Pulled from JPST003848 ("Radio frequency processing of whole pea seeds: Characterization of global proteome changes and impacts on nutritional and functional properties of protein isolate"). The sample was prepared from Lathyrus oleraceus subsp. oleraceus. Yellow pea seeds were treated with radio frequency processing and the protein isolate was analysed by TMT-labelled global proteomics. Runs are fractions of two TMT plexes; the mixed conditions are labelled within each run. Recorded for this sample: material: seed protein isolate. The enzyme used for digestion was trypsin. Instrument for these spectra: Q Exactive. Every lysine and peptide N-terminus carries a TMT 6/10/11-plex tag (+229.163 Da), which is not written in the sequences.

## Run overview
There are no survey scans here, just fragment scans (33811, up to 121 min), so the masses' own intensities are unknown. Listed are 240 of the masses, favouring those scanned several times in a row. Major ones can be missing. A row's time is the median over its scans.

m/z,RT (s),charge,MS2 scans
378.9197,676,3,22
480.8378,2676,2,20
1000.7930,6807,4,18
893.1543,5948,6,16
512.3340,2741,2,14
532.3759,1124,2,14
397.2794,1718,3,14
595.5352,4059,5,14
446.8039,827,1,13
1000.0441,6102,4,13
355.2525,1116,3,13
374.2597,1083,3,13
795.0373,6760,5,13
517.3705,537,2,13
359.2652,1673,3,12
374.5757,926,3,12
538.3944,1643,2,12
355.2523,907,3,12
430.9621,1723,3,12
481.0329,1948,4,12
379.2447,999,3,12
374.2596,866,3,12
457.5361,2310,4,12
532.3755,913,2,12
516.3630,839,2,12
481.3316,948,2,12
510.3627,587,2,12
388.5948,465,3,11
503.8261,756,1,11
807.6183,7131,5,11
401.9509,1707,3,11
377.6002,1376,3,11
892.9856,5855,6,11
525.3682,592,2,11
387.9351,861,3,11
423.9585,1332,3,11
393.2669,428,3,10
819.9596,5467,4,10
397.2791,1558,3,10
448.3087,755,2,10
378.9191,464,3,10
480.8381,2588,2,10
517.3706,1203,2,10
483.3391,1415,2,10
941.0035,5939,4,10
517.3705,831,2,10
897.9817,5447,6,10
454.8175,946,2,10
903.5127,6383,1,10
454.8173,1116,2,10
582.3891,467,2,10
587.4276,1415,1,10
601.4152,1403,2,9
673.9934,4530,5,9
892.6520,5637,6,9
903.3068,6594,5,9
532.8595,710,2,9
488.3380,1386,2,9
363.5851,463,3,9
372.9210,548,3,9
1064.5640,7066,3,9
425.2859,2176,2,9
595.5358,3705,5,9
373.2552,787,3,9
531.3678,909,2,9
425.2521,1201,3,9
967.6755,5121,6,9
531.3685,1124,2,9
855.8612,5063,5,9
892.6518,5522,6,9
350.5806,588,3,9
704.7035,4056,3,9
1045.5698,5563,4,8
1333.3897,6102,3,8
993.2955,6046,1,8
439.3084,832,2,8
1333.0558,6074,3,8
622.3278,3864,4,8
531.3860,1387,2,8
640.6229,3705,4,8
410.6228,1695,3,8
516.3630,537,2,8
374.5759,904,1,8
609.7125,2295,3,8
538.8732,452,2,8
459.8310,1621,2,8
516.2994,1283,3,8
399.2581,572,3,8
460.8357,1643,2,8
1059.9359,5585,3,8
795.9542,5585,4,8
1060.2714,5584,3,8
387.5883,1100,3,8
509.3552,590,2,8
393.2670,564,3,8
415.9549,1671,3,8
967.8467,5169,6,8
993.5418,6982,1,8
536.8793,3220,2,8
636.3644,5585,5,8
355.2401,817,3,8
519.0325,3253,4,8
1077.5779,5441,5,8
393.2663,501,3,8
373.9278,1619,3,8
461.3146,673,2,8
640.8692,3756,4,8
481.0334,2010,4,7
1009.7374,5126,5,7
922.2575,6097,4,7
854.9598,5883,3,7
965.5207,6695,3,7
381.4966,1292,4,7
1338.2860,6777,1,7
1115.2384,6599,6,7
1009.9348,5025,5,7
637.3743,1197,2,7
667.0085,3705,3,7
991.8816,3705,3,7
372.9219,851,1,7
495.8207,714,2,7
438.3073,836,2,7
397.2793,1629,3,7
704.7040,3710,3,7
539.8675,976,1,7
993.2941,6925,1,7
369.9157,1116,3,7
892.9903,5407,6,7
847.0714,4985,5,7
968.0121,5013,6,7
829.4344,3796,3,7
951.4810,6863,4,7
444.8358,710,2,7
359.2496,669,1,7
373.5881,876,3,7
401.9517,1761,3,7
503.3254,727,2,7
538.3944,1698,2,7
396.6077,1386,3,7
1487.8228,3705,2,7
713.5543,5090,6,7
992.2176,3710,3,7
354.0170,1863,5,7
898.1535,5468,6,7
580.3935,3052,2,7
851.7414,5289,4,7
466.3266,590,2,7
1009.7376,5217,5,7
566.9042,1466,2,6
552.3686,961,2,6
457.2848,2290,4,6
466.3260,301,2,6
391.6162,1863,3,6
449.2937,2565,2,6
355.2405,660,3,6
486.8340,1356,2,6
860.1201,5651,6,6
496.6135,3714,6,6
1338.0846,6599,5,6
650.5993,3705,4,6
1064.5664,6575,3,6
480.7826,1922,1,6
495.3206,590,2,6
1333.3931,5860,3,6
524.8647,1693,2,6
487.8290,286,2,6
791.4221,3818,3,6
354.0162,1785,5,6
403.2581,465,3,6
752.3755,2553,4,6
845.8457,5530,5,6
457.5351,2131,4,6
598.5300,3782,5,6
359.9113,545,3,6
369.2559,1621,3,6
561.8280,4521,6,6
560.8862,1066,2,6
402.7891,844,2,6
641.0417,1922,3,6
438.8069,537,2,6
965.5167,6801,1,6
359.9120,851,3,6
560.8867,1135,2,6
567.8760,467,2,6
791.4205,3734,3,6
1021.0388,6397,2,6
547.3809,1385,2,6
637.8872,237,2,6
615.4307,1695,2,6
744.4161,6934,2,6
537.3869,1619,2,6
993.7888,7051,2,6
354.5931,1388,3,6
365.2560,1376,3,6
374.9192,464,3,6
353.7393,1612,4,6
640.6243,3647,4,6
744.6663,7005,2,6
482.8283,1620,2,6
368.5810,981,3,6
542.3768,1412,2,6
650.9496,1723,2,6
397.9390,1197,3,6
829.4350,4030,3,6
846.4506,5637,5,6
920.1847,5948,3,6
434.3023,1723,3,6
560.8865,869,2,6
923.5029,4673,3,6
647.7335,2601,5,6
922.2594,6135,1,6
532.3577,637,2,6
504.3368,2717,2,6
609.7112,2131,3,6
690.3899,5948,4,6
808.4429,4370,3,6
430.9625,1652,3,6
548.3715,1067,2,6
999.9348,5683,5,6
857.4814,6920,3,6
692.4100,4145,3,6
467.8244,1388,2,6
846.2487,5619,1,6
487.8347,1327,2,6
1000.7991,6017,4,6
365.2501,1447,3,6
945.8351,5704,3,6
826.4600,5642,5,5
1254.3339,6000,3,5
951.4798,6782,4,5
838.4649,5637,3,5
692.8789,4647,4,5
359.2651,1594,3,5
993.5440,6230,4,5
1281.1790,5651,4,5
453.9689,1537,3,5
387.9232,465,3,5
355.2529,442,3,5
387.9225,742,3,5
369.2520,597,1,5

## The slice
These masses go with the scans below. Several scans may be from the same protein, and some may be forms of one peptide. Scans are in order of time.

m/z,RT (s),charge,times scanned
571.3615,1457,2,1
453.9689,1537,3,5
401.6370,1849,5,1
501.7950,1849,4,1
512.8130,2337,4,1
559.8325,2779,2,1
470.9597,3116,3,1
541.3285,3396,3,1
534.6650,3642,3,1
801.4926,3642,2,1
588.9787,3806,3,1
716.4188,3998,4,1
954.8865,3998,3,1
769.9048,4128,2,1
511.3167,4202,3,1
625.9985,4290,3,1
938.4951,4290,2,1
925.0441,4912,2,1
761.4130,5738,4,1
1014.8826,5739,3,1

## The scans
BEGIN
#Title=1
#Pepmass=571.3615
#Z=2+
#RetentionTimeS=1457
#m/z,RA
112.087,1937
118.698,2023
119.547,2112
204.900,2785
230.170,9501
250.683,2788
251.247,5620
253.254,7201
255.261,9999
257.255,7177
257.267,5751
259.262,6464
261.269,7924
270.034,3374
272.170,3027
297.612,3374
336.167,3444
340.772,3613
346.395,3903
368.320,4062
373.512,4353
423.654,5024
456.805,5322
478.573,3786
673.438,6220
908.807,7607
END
Top hit: none found

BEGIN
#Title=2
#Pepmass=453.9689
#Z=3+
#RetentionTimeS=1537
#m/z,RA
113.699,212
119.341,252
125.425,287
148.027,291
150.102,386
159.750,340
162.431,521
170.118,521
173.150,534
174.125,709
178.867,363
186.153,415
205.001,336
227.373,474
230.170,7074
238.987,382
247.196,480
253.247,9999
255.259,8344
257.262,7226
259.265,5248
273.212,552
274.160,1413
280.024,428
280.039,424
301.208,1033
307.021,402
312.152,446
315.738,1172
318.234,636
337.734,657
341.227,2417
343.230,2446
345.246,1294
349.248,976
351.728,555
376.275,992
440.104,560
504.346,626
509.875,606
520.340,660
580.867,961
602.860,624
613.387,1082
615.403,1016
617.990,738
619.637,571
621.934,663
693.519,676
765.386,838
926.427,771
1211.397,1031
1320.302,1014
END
Top hit: no reliable match

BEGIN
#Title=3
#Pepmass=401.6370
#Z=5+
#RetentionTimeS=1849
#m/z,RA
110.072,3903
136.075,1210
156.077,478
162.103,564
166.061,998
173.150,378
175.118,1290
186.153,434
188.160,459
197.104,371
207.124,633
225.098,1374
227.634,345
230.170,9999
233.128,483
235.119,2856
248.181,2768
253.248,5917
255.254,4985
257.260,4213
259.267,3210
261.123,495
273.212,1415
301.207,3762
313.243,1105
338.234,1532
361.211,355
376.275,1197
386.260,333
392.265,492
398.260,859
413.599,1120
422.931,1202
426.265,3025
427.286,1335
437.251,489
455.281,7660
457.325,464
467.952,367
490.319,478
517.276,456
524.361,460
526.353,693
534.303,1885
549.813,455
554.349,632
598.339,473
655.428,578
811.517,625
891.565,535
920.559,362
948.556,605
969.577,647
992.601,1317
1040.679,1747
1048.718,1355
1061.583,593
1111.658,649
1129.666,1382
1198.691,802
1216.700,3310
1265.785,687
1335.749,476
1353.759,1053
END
Top hit: APGVPHSHTKPYVR
Match confidence: very high
From: 60S ribosomal protein L18, variant 2 (KIW84_030969, A0A9D4XTS9)
Assigned peaks: 175.118 is y1 +R, 437.251 is y3 +YV, 534.303 is y4 +P, 891.565 is y5 +K, 992.601 is y6 +T, 1129.666 is y7 +H, 1216.700 is y8 +S, 1353.759 is y9 +H, 301.207 is b1 +A, 398.260 is b2 +P, 455.281 is b3 +G, 554.349 is b4 +V, 517.276 is y4-17, 1111.658 is y7-18, 1198.691 is y8-18, 1335.749 is y9-18, 273.212 is a1, 427.286 is a3, 526.353 is a4, 110.072 is immonium H, 136.075 is immonium Y, 230.170 is cleaved tag

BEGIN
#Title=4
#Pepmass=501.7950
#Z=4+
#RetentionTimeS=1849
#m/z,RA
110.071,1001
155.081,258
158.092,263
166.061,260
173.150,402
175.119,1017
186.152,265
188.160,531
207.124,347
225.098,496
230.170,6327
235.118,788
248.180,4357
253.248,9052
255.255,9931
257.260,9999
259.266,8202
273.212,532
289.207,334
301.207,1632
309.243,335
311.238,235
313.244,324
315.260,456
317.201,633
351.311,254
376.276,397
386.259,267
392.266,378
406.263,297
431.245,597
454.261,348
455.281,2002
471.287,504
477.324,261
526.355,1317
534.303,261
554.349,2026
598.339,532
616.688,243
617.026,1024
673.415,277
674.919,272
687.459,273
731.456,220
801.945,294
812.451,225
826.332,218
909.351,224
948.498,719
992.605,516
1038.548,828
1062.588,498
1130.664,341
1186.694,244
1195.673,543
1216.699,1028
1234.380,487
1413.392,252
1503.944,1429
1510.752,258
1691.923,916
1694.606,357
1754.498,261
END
The same neutral mass as scan 3, at another charge and at about the same time. Recurring here: scan 3's b1, b3, b4, y1, y4, y6 and y8.
Top hit: APGVPHSHTKPYVR
Match confidence: high
From: 60S ribosomal protein L18, variant 2 (KIW84_030969, A0A9D4XTS9)
Assigned peaks: 175.119 is y1 +R, 534.303 is y4 +PYV, 992.605 is y6 +TK, 1216.699 is y8 +SH, 301.207 is b1 +A, 455.281 is b3 +PG, 554.349 is b4 +V, 158.092 is y1-17, 273.212 is a1, 526.355 is a4, 110.071 is immonium H, 230.170 is cleaved tag

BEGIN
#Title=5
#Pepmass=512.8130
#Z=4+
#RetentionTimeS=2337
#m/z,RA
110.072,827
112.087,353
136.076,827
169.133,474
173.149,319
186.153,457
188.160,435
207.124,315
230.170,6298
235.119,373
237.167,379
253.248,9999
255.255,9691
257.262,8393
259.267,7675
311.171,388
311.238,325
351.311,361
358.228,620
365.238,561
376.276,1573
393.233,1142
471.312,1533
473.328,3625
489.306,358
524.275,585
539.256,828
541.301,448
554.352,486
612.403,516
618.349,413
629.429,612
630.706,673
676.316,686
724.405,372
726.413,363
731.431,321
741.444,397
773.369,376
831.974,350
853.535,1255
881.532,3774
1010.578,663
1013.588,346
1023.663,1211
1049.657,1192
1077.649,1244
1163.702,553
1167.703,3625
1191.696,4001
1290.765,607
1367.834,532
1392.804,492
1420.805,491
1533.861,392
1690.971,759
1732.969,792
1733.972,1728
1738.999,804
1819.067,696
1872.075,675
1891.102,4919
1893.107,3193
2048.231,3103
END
Top hit: YMKPVNVERPK
Match confidence: very high
From: DPP6 N-terminal domain-like protein (KIW84_052592, A0A9D4WS58)
Assigned peaks: 376.276 is y1 +K, 473.328 is y2 +P, 237.167 is y2(2+), 629.429 is y3 +R, 1167.703 is y8, 393.233 is b1 +Y, 524.275 is b2 +M, 881.532 is b3 +K, 1077.649 is b5 +PV, 1191.696 is b6 +N, 1290.765 is b7 +V, 612.403 is y3-17, 741.444 is y4-17, 365.238 is a1, 853.535 is a3, 1049.657 is a5, 1163.702 is a6, 2048.231 is p, 311.171 is PVN internal, 112.087 is immonium R-17, 136.076 is immonium Y, 230.170 is cleaved tag

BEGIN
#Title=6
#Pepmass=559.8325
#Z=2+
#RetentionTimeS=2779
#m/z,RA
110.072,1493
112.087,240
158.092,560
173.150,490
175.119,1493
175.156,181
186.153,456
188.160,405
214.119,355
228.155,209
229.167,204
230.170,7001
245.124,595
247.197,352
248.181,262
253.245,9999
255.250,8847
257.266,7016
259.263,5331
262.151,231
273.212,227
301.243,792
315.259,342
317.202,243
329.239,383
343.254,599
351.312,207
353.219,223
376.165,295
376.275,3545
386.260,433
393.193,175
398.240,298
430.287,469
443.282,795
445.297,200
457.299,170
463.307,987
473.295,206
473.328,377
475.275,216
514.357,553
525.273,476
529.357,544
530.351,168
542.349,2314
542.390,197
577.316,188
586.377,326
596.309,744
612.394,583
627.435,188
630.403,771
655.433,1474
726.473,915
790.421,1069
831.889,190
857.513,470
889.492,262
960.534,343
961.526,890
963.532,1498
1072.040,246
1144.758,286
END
Top hit: VGGVLAMSR
Match confidence: very high
From: protein-serine/threonine phosphatase (KIW84_052420, A0A9D4WQ20)
Assigned peaks: 175.119 is y1 +R, 262.151 is y2 +S, 393.193 is y3 +M, 577.316 is y5 +LA, 790.421 is y8 +GGV, 329.239 is b1 +V, 386.260 is b2 +G, 443.282 is b3 +G, 542.349 is b4 +V, 655.433 is b5 +L, 726.473 is b6 +A, 857.513 is b7 +M, 158.092 is y1-17, 245.124 is y2-17, 376.165 is y3-17, 301.243 is a1, 514.357 is a4, 627.435 is a5, 112.087 is immonium R-17, 230.170 is cleaved tag

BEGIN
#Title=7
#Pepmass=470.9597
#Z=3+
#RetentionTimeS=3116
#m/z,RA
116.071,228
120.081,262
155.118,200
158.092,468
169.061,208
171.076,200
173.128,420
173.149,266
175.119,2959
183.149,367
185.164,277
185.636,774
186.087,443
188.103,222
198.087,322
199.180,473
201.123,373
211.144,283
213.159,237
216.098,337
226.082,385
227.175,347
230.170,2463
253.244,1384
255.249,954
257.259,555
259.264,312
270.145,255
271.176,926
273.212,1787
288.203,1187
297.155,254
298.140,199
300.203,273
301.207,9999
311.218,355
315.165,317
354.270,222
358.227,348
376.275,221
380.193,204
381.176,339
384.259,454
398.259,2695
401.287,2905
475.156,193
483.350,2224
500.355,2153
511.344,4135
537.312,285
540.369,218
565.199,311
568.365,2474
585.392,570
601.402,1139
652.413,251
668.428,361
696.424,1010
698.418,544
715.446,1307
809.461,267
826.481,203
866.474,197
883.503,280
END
Top hit: APLGQNTVLLR
Match confidence: very high
From: 60S ribosomal protein L18, variant 2 (KIW84_030969, A0A9D4XTS9)
Assigned peaks: 175.119 is y1 +R, 288.203 is y2 +L, 401.287 is y3 +L, 500.355 is y4 +V, 601.402 is y5 +T, 715.446 is y6 +N, 358.227 is y6(2+), 301.207 is b1 +A, 398.259 is b2 +P, 511.344 is b3 +L, 568.365 is b4 +G, 696.424 is b5 +Q, 158.092 is y1-17, 271.176 is y2-17, 384.259 is y3-17, 698.418 is y6-17, 826.481 is y7-17, 883.503 is y8-17, 273.212 is a1, 483.350 is a3, 540.369 is a4, 668.428 is a5, 173.128 is TV-28 internal, 183.149 is PL-28 internal, 185.164 is VL-28 internal, 186.087 is GQ internal, 188.103 is NT-28 internal, 198.087 is NT-18 internal, 199.180 is LL-28 internal, 201.123 is TV internal, 211.144 is PL internal, 213.159 is VL internal, 216.098 is NT internal, 227.175 is LL internal, 297.155 is NTV-18 internal, 315.165 is NTV internal, 230.170 is cleaved tag

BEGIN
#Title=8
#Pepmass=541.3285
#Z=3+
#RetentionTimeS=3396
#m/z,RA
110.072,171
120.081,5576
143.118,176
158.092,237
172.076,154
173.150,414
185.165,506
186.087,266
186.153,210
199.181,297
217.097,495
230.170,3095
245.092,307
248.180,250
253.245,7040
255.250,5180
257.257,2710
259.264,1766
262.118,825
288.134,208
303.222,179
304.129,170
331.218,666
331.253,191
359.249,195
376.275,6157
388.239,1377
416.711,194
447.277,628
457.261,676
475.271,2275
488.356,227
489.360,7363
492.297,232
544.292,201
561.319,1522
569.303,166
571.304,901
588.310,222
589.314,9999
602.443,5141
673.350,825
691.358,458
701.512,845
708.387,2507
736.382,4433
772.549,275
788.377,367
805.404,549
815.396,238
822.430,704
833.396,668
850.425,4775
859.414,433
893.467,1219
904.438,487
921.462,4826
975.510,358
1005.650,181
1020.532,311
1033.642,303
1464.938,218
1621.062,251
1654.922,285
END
Top hit: TGSNFNAVILK
Match confidence: very high
From: a variant or close relative of 60S ribosomal protein L18, variant 2 (KIW84_030969, A0A9D4XTS9)
Assigned peaks: 376.275 is y1 +K, 489.360 is y2 +L, 602.443 is y3 +I, 701.512 is y4 +V, 772.549 is y5 +A, 331.218 is b1 +T, 388.239 is b2 +G, 475.271 is b3 +S, 589.314 is b4 +N, 736.382 is b5 +F, 850.425 is b6 +N, 921.462 is b7 +A, 1020.532 is b8 +V, 359.249 is y1-17, 457.261 is b3-18, 571.304 is b4-18, 833.396 is b6-17, 904.438 is b7-17, 303.222 is a1, 447.277 is a3, 561.319 is a4, 708.387 is a5, 822.430 is a6, 893.467 is a7, 158.092 is NA-28 internal, 186.087 is NA internal, 262.118 is NF internal, 120.081 is immonium F, 230.170 is cleaved tag

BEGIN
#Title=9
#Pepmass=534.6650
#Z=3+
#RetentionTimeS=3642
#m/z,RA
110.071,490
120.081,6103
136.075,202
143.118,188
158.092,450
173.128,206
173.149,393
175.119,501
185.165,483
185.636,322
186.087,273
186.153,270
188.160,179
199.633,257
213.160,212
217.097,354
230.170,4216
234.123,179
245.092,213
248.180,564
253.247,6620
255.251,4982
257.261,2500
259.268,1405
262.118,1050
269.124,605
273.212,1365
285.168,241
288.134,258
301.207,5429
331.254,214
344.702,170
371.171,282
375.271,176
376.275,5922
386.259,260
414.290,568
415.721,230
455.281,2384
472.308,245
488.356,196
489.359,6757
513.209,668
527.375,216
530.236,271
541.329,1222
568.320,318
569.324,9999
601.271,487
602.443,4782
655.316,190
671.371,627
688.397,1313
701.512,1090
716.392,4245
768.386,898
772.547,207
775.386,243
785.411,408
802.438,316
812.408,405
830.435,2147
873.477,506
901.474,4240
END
Top hit: APGNFNAVILK
Match confidence: very high
From: 60S ribosomal protein L18, variant 2 (KIW84_030969, A0A9D4XTS9)
Assigned peaks: 376.275 is y1 +K, 489.359 is y2 +L, 602.443 is y3 +I, 701.512 is y4 +V, 772.547 is y5 +A, 301.207 is b1 +A, 455.281 is b3 +PG, 569.324 is b4 +N, 716.392 is b5 +F, 830.435 is b6 +N, 901.474 is b7 +A, 273.212 is a1, 541.329 is a4, 688.397 is a5, 802.438 is a6, 873.477 is a7, 158.092 is NA-28 internal, 185.165 is VI-28 internal, 186.087 is NA internal, 213.160 is VI internal, 234.123 is NF-28 internal, 262.118 is NF internal, 269.124 is PGN internal, 530.236 is PGNFN internal, 601.271 is PGNFNA internal, 120.081 is immonium F, 230.170 is cleaved tag

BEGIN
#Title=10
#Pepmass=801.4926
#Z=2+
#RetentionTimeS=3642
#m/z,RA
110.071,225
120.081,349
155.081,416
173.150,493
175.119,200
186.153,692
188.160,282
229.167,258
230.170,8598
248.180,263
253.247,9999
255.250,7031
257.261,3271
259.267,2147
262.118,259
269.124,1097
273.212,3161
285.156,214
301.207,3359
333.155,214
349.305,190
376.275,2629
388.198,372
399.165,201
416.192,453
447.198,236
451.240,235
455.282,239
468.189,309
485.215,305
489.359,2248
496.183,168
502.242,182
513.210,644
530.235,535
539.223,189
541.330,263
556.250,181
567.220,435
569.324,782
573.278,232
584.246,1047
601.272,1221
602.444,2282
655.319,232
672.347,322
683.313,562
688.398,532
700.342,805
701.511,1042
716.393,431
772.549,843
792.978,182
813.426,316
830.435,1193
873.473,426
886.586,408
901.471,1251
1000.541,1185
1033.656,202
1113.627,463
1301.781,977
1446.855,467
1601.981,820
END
Same neutral mass as scan 9, at another charge and at about the same time. Shared peaks include that scan's b5, b6, b7, y1, y2, y3, y4 and y5.
Top hit: APGNFNAVILK
Match confidence: very high
From: 60S ribosomal protein L18, variant 2 (KIW84_030969, A0A9D4XTS9)
Assigned peaks: 376.275 is y1 +K, 489.359 is y2 +L, 602.444 is y3 +I, 701.511 is y4 +V, 772.549 is y5 +A, 886.586 is y6 +N, 1033.656 is y7 +F, 1301.781 is y10 +PGN, 301.207 is b1 +A, 455.282 is b3 +PG, 569.324 is b4 +N, 716.393 is b5 +F, 830.435 is b6 +N, 901.471 is b7 +A, 1000.541 is b8 +V, 1113.627 is b9 +I, 273.212 is a1, 541.330 is a4, 688.398 is a5, 873.473 is a7, 792.978 is p-17(2+), 1601.981 is p, 269.124 is PGN internal, 285.156 is NAV internal, 333.155 is FNA internal, 416.192 is PGNF internal, 447.198 is NFNA internal, 530.235 is PGNFN internal, 601.272 is PGNFNA internal, 120.081 is immonium F, 230.170 is cleaved tag

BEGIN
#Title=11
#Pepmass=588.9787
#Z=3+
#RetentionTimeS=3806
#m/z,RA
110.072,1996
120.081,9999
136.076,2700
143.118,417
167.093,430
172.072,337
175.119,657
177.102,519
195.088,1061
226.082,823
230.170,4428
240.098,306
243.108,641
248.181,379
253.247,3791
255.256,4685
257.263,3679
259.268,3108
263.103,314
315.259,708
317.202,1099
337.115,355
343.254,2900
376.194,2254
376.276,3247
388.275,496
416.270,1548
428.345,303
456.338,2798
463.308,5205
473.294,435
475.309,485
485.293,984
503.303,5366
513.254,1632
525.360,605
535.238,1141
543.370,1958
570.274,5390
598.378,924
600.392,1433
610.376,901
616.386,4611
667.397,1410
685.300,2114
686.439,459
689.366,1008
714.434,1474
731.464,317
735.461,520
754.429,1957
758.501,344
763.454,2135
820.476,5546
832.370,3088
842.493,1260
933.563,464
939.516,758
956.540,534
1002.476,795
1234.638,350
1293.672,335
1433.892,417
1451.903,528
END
Top hit: SVSLFGIFDGHGGSR
Match confidence: very high
From: protein-serine/threonine phosphatase (KIW84_052420, A0A9D4WQ20)
Assigned peaks: 175.119 is y1 +R, 376.194 is y4 +GGS, 513.254 is y5 +H, 570.274 is y6 +G, 685.300 is y7 +D, 832.370 is y8 +F, 1002.476 is y10 +GI, 317.202 is b1 +S, 416.270 is b2 +V, 503.303 is b3 +S, 616.386 is b4 +L, 763.454 is b5 +F, 820.476 is b6 +G, 933.563 is b7 +I, 485.293 is b3-18, 598.378 is b4-18, 388.275 is a2, 475.309 is a3, 735.461 is a5, 167.093 is GH-28 internal, 195.088 is GH internal, 263.103 is FD internal, 110.072 is immonium H, 120.081 is immonium F, 230.170 is cleaved tag

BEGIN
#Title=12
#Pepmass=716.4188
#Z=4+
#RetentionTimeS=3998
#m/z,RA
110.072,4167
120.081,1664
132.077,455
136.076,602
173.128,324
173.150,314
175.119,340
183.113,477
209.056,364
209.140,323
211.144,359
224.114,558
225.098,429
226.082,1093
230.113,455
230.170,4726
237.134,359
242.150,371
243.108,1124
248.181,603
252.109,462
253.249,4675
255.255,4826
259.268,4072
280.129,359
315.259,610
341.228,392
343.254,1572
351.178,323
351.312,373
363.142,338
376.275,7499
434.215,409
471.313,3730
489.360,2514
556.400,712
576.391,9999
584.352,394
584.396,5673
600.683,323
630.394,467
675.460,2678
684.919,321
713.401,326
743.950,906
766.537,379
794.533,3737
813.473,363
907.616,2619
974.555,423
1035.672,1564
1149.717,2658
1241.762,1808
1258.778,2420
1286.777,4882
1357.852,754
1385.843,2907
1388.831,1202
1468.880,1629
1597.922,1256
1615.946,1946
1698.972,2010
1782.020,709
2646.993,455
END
Top hit: IQLPLLQNHVTETTQNQVSIK
Match confidence: very high
From: DPP6 N-terminal domain-like protein (KIW84_052592, A0A9D4WS58)
Assigned peaks: 376.275 is y1 +K, 489.360 is y2 +I, 576.391 is y3 +S, 675.460 is y4 +V, 343.254 is b1 +I, 471.313 is b2 +Q, 584.396 is b3 +L, 794.533 is b5 +PL, 907.616 is b6 +L, 1035.672 is b7 +Q, 1149.717 is b8 +N, 1286.777 is b9 +H, 1385.843 is b10 +V, 743.950 is b11(2+) +T, 1615.946 is b12 +E, 684.919 is b10-17(2+), 1468.880 is b11-18, 1597.922 is b12-18, 1698.972 is b13-18, 315.259 is a1, 556.400 is a3, 766.537 is a5, 1258.778 is a9, 1357.852 is a10, 209.140 is HV-28 internal, 211.144 is LP internal, 224.114 is NH-28 internal, 230.113 is TQ internal, 237.134 is HV internal, 242.150 is QL internal, 243.108 is QN internal, 252.109 is NH internal, 351.178 is NHV internal, 110.072 is immonium H, 230.170 is cleaved tag

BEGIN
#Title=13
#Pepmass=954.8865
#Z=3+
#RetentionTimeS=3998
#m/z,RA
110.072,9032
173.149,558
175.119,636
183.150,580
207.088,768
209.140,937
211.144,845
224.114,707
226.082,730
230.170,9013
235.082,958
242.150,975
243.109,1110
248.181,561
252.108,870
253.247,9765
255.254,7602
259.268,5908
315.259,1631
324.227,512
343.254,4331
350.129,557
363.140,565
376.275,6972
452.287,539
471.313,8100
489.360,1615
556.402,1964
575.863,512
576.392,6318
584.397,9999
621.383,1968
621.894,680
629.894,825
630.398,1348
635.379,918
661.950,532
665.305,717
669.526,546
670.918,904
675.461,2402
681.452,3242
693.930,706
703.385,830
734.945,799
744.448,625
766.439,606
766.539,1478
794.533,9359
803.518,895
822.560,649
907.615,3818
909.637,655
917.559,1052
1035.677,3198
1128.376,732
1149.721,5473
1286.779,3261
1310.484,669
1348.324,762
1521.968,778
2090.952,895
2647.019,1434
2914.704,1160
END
Same neutral mass as scan 12, at another charge and at about the same time. Shared peaks include that scan's b6, b7, b8, b9, y1, y2, y3 and y4.
Top hit: IQLPLLQNHVTETTQNQVSIK
Match confidence: very high
From: DPP6 N-terminal domain-like protein (KIW84_052592, A0A9D4WS58)
Assigned peaks: 376.275 is y1 +K, 489.360 is y2 +I, 576.392 is y3 +S, 675.461 is y4 +V, 803.518 is y5 +Q, 917.559 is y6 +N, 343.254 is b1 +I, 471.313 is b2 +Q, 584.397 is b3 +L, 681.452 is b4 +P, 794.533 is b5 +L, 907.615 is b6 +L, 1035.677 is b7 +Q, 1149.721 is b8 +N, 1286.779 is b9 +H, 635.379 is b9-17(2+), 734.945 is b11-18(2+), 315.259 is a1, 556.402 is a3, 766.539 is a5, 183.150 is LP-28 internal, 211.144 is LP internal, 224.114 is NH-28 internal, 242.150 is QL internal, 243.109 is QN internal, 252.108 is NH internal, 324.227 is LPL internal, 452.287 is QLPL internal, 703.385 is PLLQNH internal, 110.072 is immonium H, 230.170 is cleaved tag

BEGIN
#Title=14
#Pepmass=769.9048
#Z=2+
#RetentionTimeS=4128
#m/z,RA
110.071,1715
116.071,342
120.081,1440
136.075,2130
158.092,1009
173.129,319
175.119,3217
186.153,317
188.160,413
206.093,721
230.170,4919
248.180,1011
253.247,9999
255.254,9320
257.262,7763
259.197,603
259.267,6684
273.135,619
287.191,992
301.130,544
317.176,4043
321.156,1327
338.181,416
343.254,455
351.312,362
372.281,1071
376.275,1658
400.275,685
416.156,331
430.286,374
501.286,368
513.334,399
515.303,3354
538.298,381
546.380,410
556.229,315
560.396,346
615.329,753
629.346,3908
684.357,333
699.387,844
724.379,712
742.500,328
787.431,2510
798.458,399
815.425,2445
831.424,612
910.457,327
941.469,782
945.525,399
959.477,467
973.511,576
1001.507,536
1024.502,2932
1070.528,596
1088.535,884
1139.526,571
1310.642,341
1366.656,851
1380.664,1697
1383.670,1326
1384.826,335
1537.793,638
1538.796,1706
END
Top hit: GIDNWWSIYR
Match confidence: very high
From: DPP6 N-terminal domain-like protein (KIW84_052592, A0A9D4WS58)
Assigned peaks: 175.119 is y1 +R, 338.181 is y2 +Y, 538.298 is y4 +SI, 724.379 is y5 +W, 910.457 is y6 +W, 1024.502 is y7 +N, 1139.526 is y8 +D, 287.191 is b1 +G, 400.275 is b2 +I, 515.303 is b3 +D, 629.346 is b4 +N, 815.425 is b5 +W, 1001.507 is b6 +W, 1088.535 is b7 +S, 158.092 is y1-17, 321.156 is y2-17, 1070.528 is b7-18, 259.197 is a1, 372.281 is a2, 787.431 is a5, 973.511 is a6, 1538.796 is p, 416.156 is DNW internal, 136.075 is immonium Y, 230.170 is cleaved tag

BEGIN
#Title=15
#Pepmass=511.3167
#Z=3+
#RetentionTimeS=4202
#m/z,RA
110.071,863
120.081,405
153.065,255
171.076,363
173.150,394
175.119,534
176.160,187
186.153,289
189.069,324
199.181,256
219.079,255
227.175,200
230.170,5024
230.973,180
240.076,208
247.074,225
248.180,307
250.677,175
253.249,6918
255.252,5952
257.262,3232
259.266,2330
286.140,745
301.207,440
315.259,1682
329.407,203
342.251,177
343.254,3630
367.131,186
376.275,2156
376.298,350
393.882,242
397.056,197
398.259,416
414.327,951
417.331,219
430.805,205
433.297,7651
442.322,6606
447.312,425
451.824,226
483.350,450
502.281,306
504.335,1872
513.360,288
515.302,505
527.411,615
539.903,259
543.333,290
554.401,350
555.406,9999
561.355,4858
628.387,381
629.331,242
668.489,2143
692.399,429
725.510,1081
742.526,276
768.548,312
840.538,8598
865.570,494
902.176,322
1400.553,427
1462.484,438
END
Top hit: LVLLGDMGAGK
Match confidence: very high
From: Ras- protein rhn1 (KIW84_021422, A0A9D4YDI4)
Assigned peaks: 376.275 is y1 +K, 433.297 is y2 +G, 504.335 is y3 +A, 561.355 is y4 +G, 692.399 is y5 +M, 343.254 is b1 +L, 442.322 is b2 +V, 555.406 is b3 +L, 668.489 is b4 +L, 725.510 is b5 +G, 840.538 is b6 +D, 315.259 is a1, 414.327 is a2, 527.411 is a3, 189.069 is MG internal, 199.181 is LL-28 internal, 219.079 is DM-28 internal, 227.175 is LL internal, 247.074 is DM internal, 286.140 is LGD internal, 230.170 is cleaved tag

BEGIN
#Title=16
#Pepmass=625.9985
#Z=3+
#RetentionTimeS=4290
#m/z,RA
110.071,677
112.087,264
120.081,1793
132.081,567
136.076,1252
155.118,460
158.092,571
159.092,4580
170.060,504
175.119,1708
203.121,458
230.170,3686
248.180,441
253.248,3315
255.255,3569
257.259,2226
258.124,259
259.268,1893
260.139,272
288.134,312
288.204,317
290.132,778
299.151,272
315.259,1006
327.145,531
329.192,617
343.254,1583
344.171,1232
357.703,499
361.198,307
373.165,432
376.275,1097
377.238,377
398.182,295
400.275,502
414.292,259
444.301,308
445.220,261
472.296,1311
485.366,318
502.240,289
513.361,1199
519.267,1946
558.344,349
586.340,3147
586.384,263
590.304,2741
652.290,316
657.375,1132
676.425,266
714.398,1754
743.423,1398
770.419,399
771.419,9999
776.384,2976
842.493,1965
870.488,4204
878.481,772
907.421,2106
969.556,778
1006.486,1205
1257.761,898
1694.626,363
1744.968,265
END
Top hit: IENAGGVVMWAGTWR
Match confidence: very high
From: protein-serine/threonine phosphatase (KIW84_052420, A0A9D4WQ20)
Assigned peaks: 175.119 is y1 +R, 361.198 is y2 +W, 519.267 is y4 +GT, 260.139 is y4(2+), 590.304 is y5 +A, 776.384 is y6 +W, 907.421 is y7 +M, 1006.486 is y8 +V, 343.254 is b1 +I, 472.296 is b2 +E, 586.340 is b3 +N, 657.375 is b4 +A, 714.398 is b5 +G, 771.419 is b6 +G, 870.488 is b7 +V, 969.556 is b8 +V, 158.092 is y1-17, 344.171 is y2-17, 445.220 is y3-17, 502.240 is y4-17, 315.259 is a1, 444.301 is a2, 558.344 is a3, 743.423 is a6, 842.493 is a7, 258.124 is WA internal, 288.134 is TW internal, 112.087 is immonium R-17, 159.092 is immonium W, 230.170 is cleaved tag

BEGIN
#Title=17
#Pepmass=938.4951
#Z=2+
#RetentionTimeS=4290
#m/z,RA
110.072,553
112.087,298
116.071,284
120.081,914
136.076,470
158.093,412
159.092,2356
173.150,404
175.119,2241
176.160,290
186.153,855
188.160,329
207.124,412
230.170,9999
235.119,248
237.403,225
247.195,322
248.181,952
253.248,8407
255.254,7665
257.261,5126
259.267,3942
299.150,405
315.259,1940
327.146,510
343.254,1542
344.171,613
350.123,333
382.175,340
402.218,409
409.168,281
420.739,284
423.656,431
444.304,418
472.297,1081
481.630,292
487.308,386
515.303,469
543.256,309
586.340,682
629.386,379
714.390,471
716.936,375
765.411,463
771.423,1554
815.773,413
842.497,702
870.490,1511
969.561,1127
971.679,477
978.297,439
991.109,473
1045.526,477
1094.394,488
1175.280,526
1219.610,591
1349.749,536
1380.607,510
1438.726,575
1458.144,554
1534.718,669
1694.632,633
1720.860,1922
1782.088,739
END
Same neutral mass as scan 16, in a different charge state and at about the same time. Shared peaks include that scan's b1, b2, b3, b6, b7, b8 and y1.
Top hit: IENAGGVVMWAGTWR
Match confidence: very high
From: protein-serine/threonine phosphatase (KIW84_052420, A0A9D4WQ20)
Assigned peaks: 175.119 is y1 +R, 1219.610 is y11, 343.254 is b1 +I, 472.297 is b2 +E, 586.340 is b3 +N, 771.423 is b6 +AGG, 870.490 is b7 +V, 969.561 is b8 +V, 158.093 is y1-17, 344.171 is y2-17, 315.259 is a1, 444.304 is a2, 842.497 is a7, 112.087 is immonium R-17, 159.092 is immonium W, 230.170 is cleaved tag

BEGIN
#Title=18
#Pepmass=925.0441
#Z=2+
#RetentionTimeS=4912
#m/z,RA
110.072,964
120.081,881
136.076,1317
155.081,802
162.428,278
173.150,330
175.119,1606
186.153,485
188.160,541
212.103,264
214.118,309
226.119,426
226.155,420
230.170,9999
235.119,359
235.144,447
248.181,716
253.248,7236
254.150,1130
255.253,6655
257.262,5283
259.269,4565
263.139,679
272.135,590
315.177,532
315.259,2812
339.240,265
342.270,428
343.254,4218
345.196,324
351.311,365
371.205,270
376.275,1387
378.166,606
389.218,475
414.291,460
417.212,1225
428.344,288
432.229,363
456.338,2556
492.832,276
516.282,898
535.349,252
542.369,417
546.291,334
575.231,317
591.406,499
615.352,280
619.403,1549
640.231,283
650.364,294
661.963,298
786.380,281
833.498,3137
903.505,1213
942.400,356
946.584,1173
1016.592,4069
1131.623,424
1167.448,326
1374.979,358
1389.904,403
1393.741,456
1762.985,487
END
Top hit: ILYVDLPGVYVVNR
Match confidence: very high
From: DPP6 N-terminal domain-like protein (KIW84_052592, A0A9D4WS58)
Assigned peaks: 175.119 is y1 +R, 650.364 is y5, 903.505 is y8 +PGV, 1016.592 is y9 +L, 1131.623 is y10 +D, 1393.741 is y12 +YV, 343.254 is b1 +I, 456.338 is b2 +L, 619.403 is b3 +Y, 833.498 is b5 +VD, 946.584 is b6 +L, 272.135 is y2-17, 371.205 is y3-17, 315.259 is a1, 428.344 is a2, 591.406 is a3, 254.150 is PGV internal, 378.166 is YVD internal, 417.212 is PGVY internal, 516.282 is PGVYV internal, 615.352 is PGVYVV internal, 136.076 is immonium Y, 230.170 is cleaved tag

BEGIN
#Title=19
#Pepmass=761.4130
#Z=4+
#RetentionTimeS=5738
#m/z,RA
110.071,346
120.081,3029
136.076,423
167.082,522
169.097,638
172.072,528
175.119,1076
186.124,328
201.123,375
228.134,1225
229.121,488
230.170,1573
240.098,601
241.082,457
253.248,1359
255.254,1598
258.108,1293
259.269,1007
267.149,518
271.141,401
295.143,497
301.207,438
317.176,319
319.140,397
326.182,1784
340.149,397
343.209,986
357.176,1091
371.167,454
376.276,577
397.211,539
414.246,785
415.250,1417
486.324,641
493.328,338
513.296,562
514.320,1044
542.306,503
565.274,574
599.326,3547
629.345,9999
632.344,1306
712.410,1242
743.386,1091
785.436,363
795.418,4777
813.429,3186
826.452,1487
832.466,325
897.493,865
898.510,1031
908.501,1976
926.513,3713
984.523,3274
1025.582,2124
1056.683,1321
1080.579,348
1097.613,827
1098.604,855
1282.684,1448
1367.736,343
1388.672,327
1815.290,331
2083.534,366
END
Top hit: ANVDPSLVQEVFFGNVLSANLGQAPAR
Match confidence: very high
From: Uncharacterized protein (KIW84_040073, A0A9D5AMH6)
Assigned peaks: 175.119 is y1 +R, 343.209 is y3 +PA, 414.246 is y4 +A, 542.306 is y5 +Q, 599.326 is y6 +G, 712.410 is y7 +L, 826.452 is y8 +N, 897.493 is y9 +A, 984.523 is y10 +S, 1097.613 is y11 +L, 1367.736 is y14 +GNV, 301.207 is b1 +A, 415.250 is b2 +N, 514.320 is b3 +V, 629.345 is b4 +D, 813.429 is b6 +PS, 926.513 is b7 +L, 1025.582 is b8 +V, 1282.684 is b10 +QE, 326.182 is y3-17, 1080.579 is y11-17, 795.418 is b6-18, 908.501 is b7-18, 486.324 is a3, 785.436 is a6, 169.097 is AP internal, 172.072 is GN internal, 201.123 is SL internal, 228.134 is VQ internal, 240.098 is QE-18 internal, 258.108 is QE internal, 267.149 is FF-28 internal, 271.141 is GNV internal, 295.143 is FF internal, 319.140 is FGN internal, 357.176 is VQE internal, 120.081 is immonium F, 230.170 is cleaved tag

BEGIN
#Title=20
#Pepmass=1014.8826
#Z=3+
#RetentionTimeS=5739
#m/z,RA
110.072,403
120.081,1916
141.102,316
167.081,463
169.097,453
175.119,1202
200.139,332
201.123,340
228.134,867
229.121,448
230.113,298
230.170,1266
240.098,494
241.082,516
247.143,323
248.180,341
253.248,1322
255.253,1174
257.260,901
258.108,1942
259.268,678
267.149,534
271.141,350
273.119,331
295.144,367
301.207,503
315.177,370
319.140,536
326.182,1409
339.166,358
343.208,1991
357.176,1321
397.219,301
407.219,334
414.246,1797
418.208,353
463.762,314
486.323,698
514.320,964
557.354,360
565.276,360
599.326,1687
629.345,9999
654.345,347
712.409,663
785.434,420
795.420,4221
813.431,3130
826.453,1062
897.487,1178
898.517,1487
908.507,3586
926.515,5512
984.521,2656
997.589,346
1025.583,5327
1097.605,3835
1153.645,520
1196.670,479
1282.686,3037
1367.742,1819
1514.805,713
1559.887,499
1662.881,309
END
Same neutral mass as scan 19, at another charge and at about the same time. Shared peaks include scan 19's y4, y6, y7, y8, y9, y10, y11 and y14.
Top hit: ANVDPSLVQEVFFGNVLSANLGQAPAR
Match confidence: very high
From: Uncharacterized protein (KIW84_040073, A0A9D5AMH6)
Assigned peaks: 175.119 is y1 +R, 343.208 is y3 +PA, 414.246 is y4 +A, 599.326 is y6 +GQ, 712.409 is y7 +L, 826.453 is y8 +N, 897.487 is y9 +A, 984.521 is y10 +S, 1097.605 is y11 +L, 1196.670 is y12 +V, 1367.742 is y14 +GN, 1514.805 is y15 +F, 301.207 is b1 +A, 514.320 is b3 +NV, 629.345 is b4 +D, 813.431 is b6 +PS, 926.515 is b7 +L, 1025.583 is b8 +V, 1153.645 is b9 +Q, 1282.686 is b10 +E, 326.182 is y3-17, 397.219 is y4-17, 795.420 is b6-18, 908.507 is b7-18, 486.323 is a3, 785.434 is a6, 898.517 is a7, 997.589 is a8, 141.102 is AP-28 internal, 169.097 is AP internal, 200.139 is VQ-28 internal, 201.123 is SL internal, 228.134 is VQ internal, 230.113 is QE-28 internal, 240.098 is QE-18 internal, 247.143 is VF internal, 258.108 is QE internal, 267.149 is FF-28 internal, 271.141 is GNV internal, 273.119 is SAN internal, 295.144 is FF internal, 319.140 is FGN internal, 339.166 is VQE-18 internal, 357.176 is VQE internal, 418.208 is FGNV internal, 654.345 is PSLVQE internal, 120.081 is immonium F, 230.170 is cleaved tag

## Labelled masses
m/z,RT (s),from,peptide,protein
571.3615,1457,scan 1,no label,-
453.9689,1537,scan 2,no label,-
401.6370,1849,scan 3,APGVPHSHTKPYVR,"60S ribosomal protein L18, variant 2 (A0A9D4XTS9)"
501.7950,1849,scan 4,APGVPHSHTKPYVR,"60S ribosomal protein L18, variant 2 (A0A9D4XTS9)"
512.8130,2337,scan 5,YMKPVNVERPK,DPP6 N-terminal domain-like protein (A0A9D4WS58)
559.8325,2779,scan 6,VGGVLAMSR,protein-serine/threonine phosphatase (A0A9D4WQ20)
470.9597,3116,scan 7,APLGQNTVLLR,"60S ribosomal protein L18, variant 2 (A0A9D4XTS9)"
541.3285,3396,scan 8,TGSNFNAVILK,"a variant or close relative of 60S ribosomal protein L18, variant 2 (A0A9D4XTS9)"
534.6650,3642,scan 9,APGNFNAVILK,"60S ribosomal protein L18, variant 2 (A0A9D4XTS9)"
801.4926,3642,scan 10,APGNFNAVILK,"60S ribosomal protein L18, variant 2 (A0A9D4XTS9)"
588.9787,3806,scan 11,SVSLFGIFDGHGGSR,protein-serine/threonine phosphatase (A0A9D4WQ20)
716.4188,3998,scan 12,IQLPLLQNHVTETTQNQVSIK,DPP6 N-terminal domain-like protein (A0A9D4WS58)
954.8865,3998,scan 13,IQLPLLQNHVTETTQNQVSIK,DPP6 N-terminal domain-like protein (A0A9D4WS58)
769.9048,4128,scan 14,GIDNWWSIYR,DPP6 N-terminal domain-like protein (A0A9D4WS58)
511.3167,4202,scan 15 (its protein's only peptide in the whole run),LVLLGDMGAGK,Ras- protein rhn1 (A0A9D4YDI4) (rests on one peptide)
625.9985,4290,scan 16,IENAGGVVMWAGTWR,protein-serine/threonine phosphatase (A0A9D4WQ20)
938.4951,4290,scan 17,IENAGGVVMWAGTWR,protein-serine/threonine phosphatase (A0A9D4WQ20)
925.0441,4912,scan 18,ILYVDLPGVYVVNR,DPP6 N-terminal domain-like protein (A0A9D4WS58)
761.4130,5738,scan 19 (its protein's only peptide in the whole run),ANVDPSLVQEVFFGNVLSANLGQAPAR,Uncharacterized protein (A0A9D5AMH6) (rests on one peptide)
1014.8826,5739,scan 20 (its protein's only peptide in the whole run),ANVDPSLVQEVFFGNVLSANLGQAPAR,Uncharacterized protein (A0A9D5AMH6) (rests on one peptide)

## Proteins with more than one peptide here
- Scans 3, 4, 7, 8, 9 and 10: 4 peptides of 60S ribosomal protein L18, variant 2 (KIW84_030969, A0A9D4XTS9) or of its close relatives.
- Scans 5, 12, 13, 14 and 18: 4 peptides of DPP6 N-terminal domain-like protein (KIW84_052592, A0A9D4WS58). These scans cover residues 139-159, 278-287, 419-432 and 659-669 of its 697 residues.
- Scans 6, 11, 16 and 17: 3 peptides of protein-serine/threonine phosphatase (KIW84_052420, A0A9D4WQ20). These scans cover residues 124-138 and 237-260 of its 363 residues.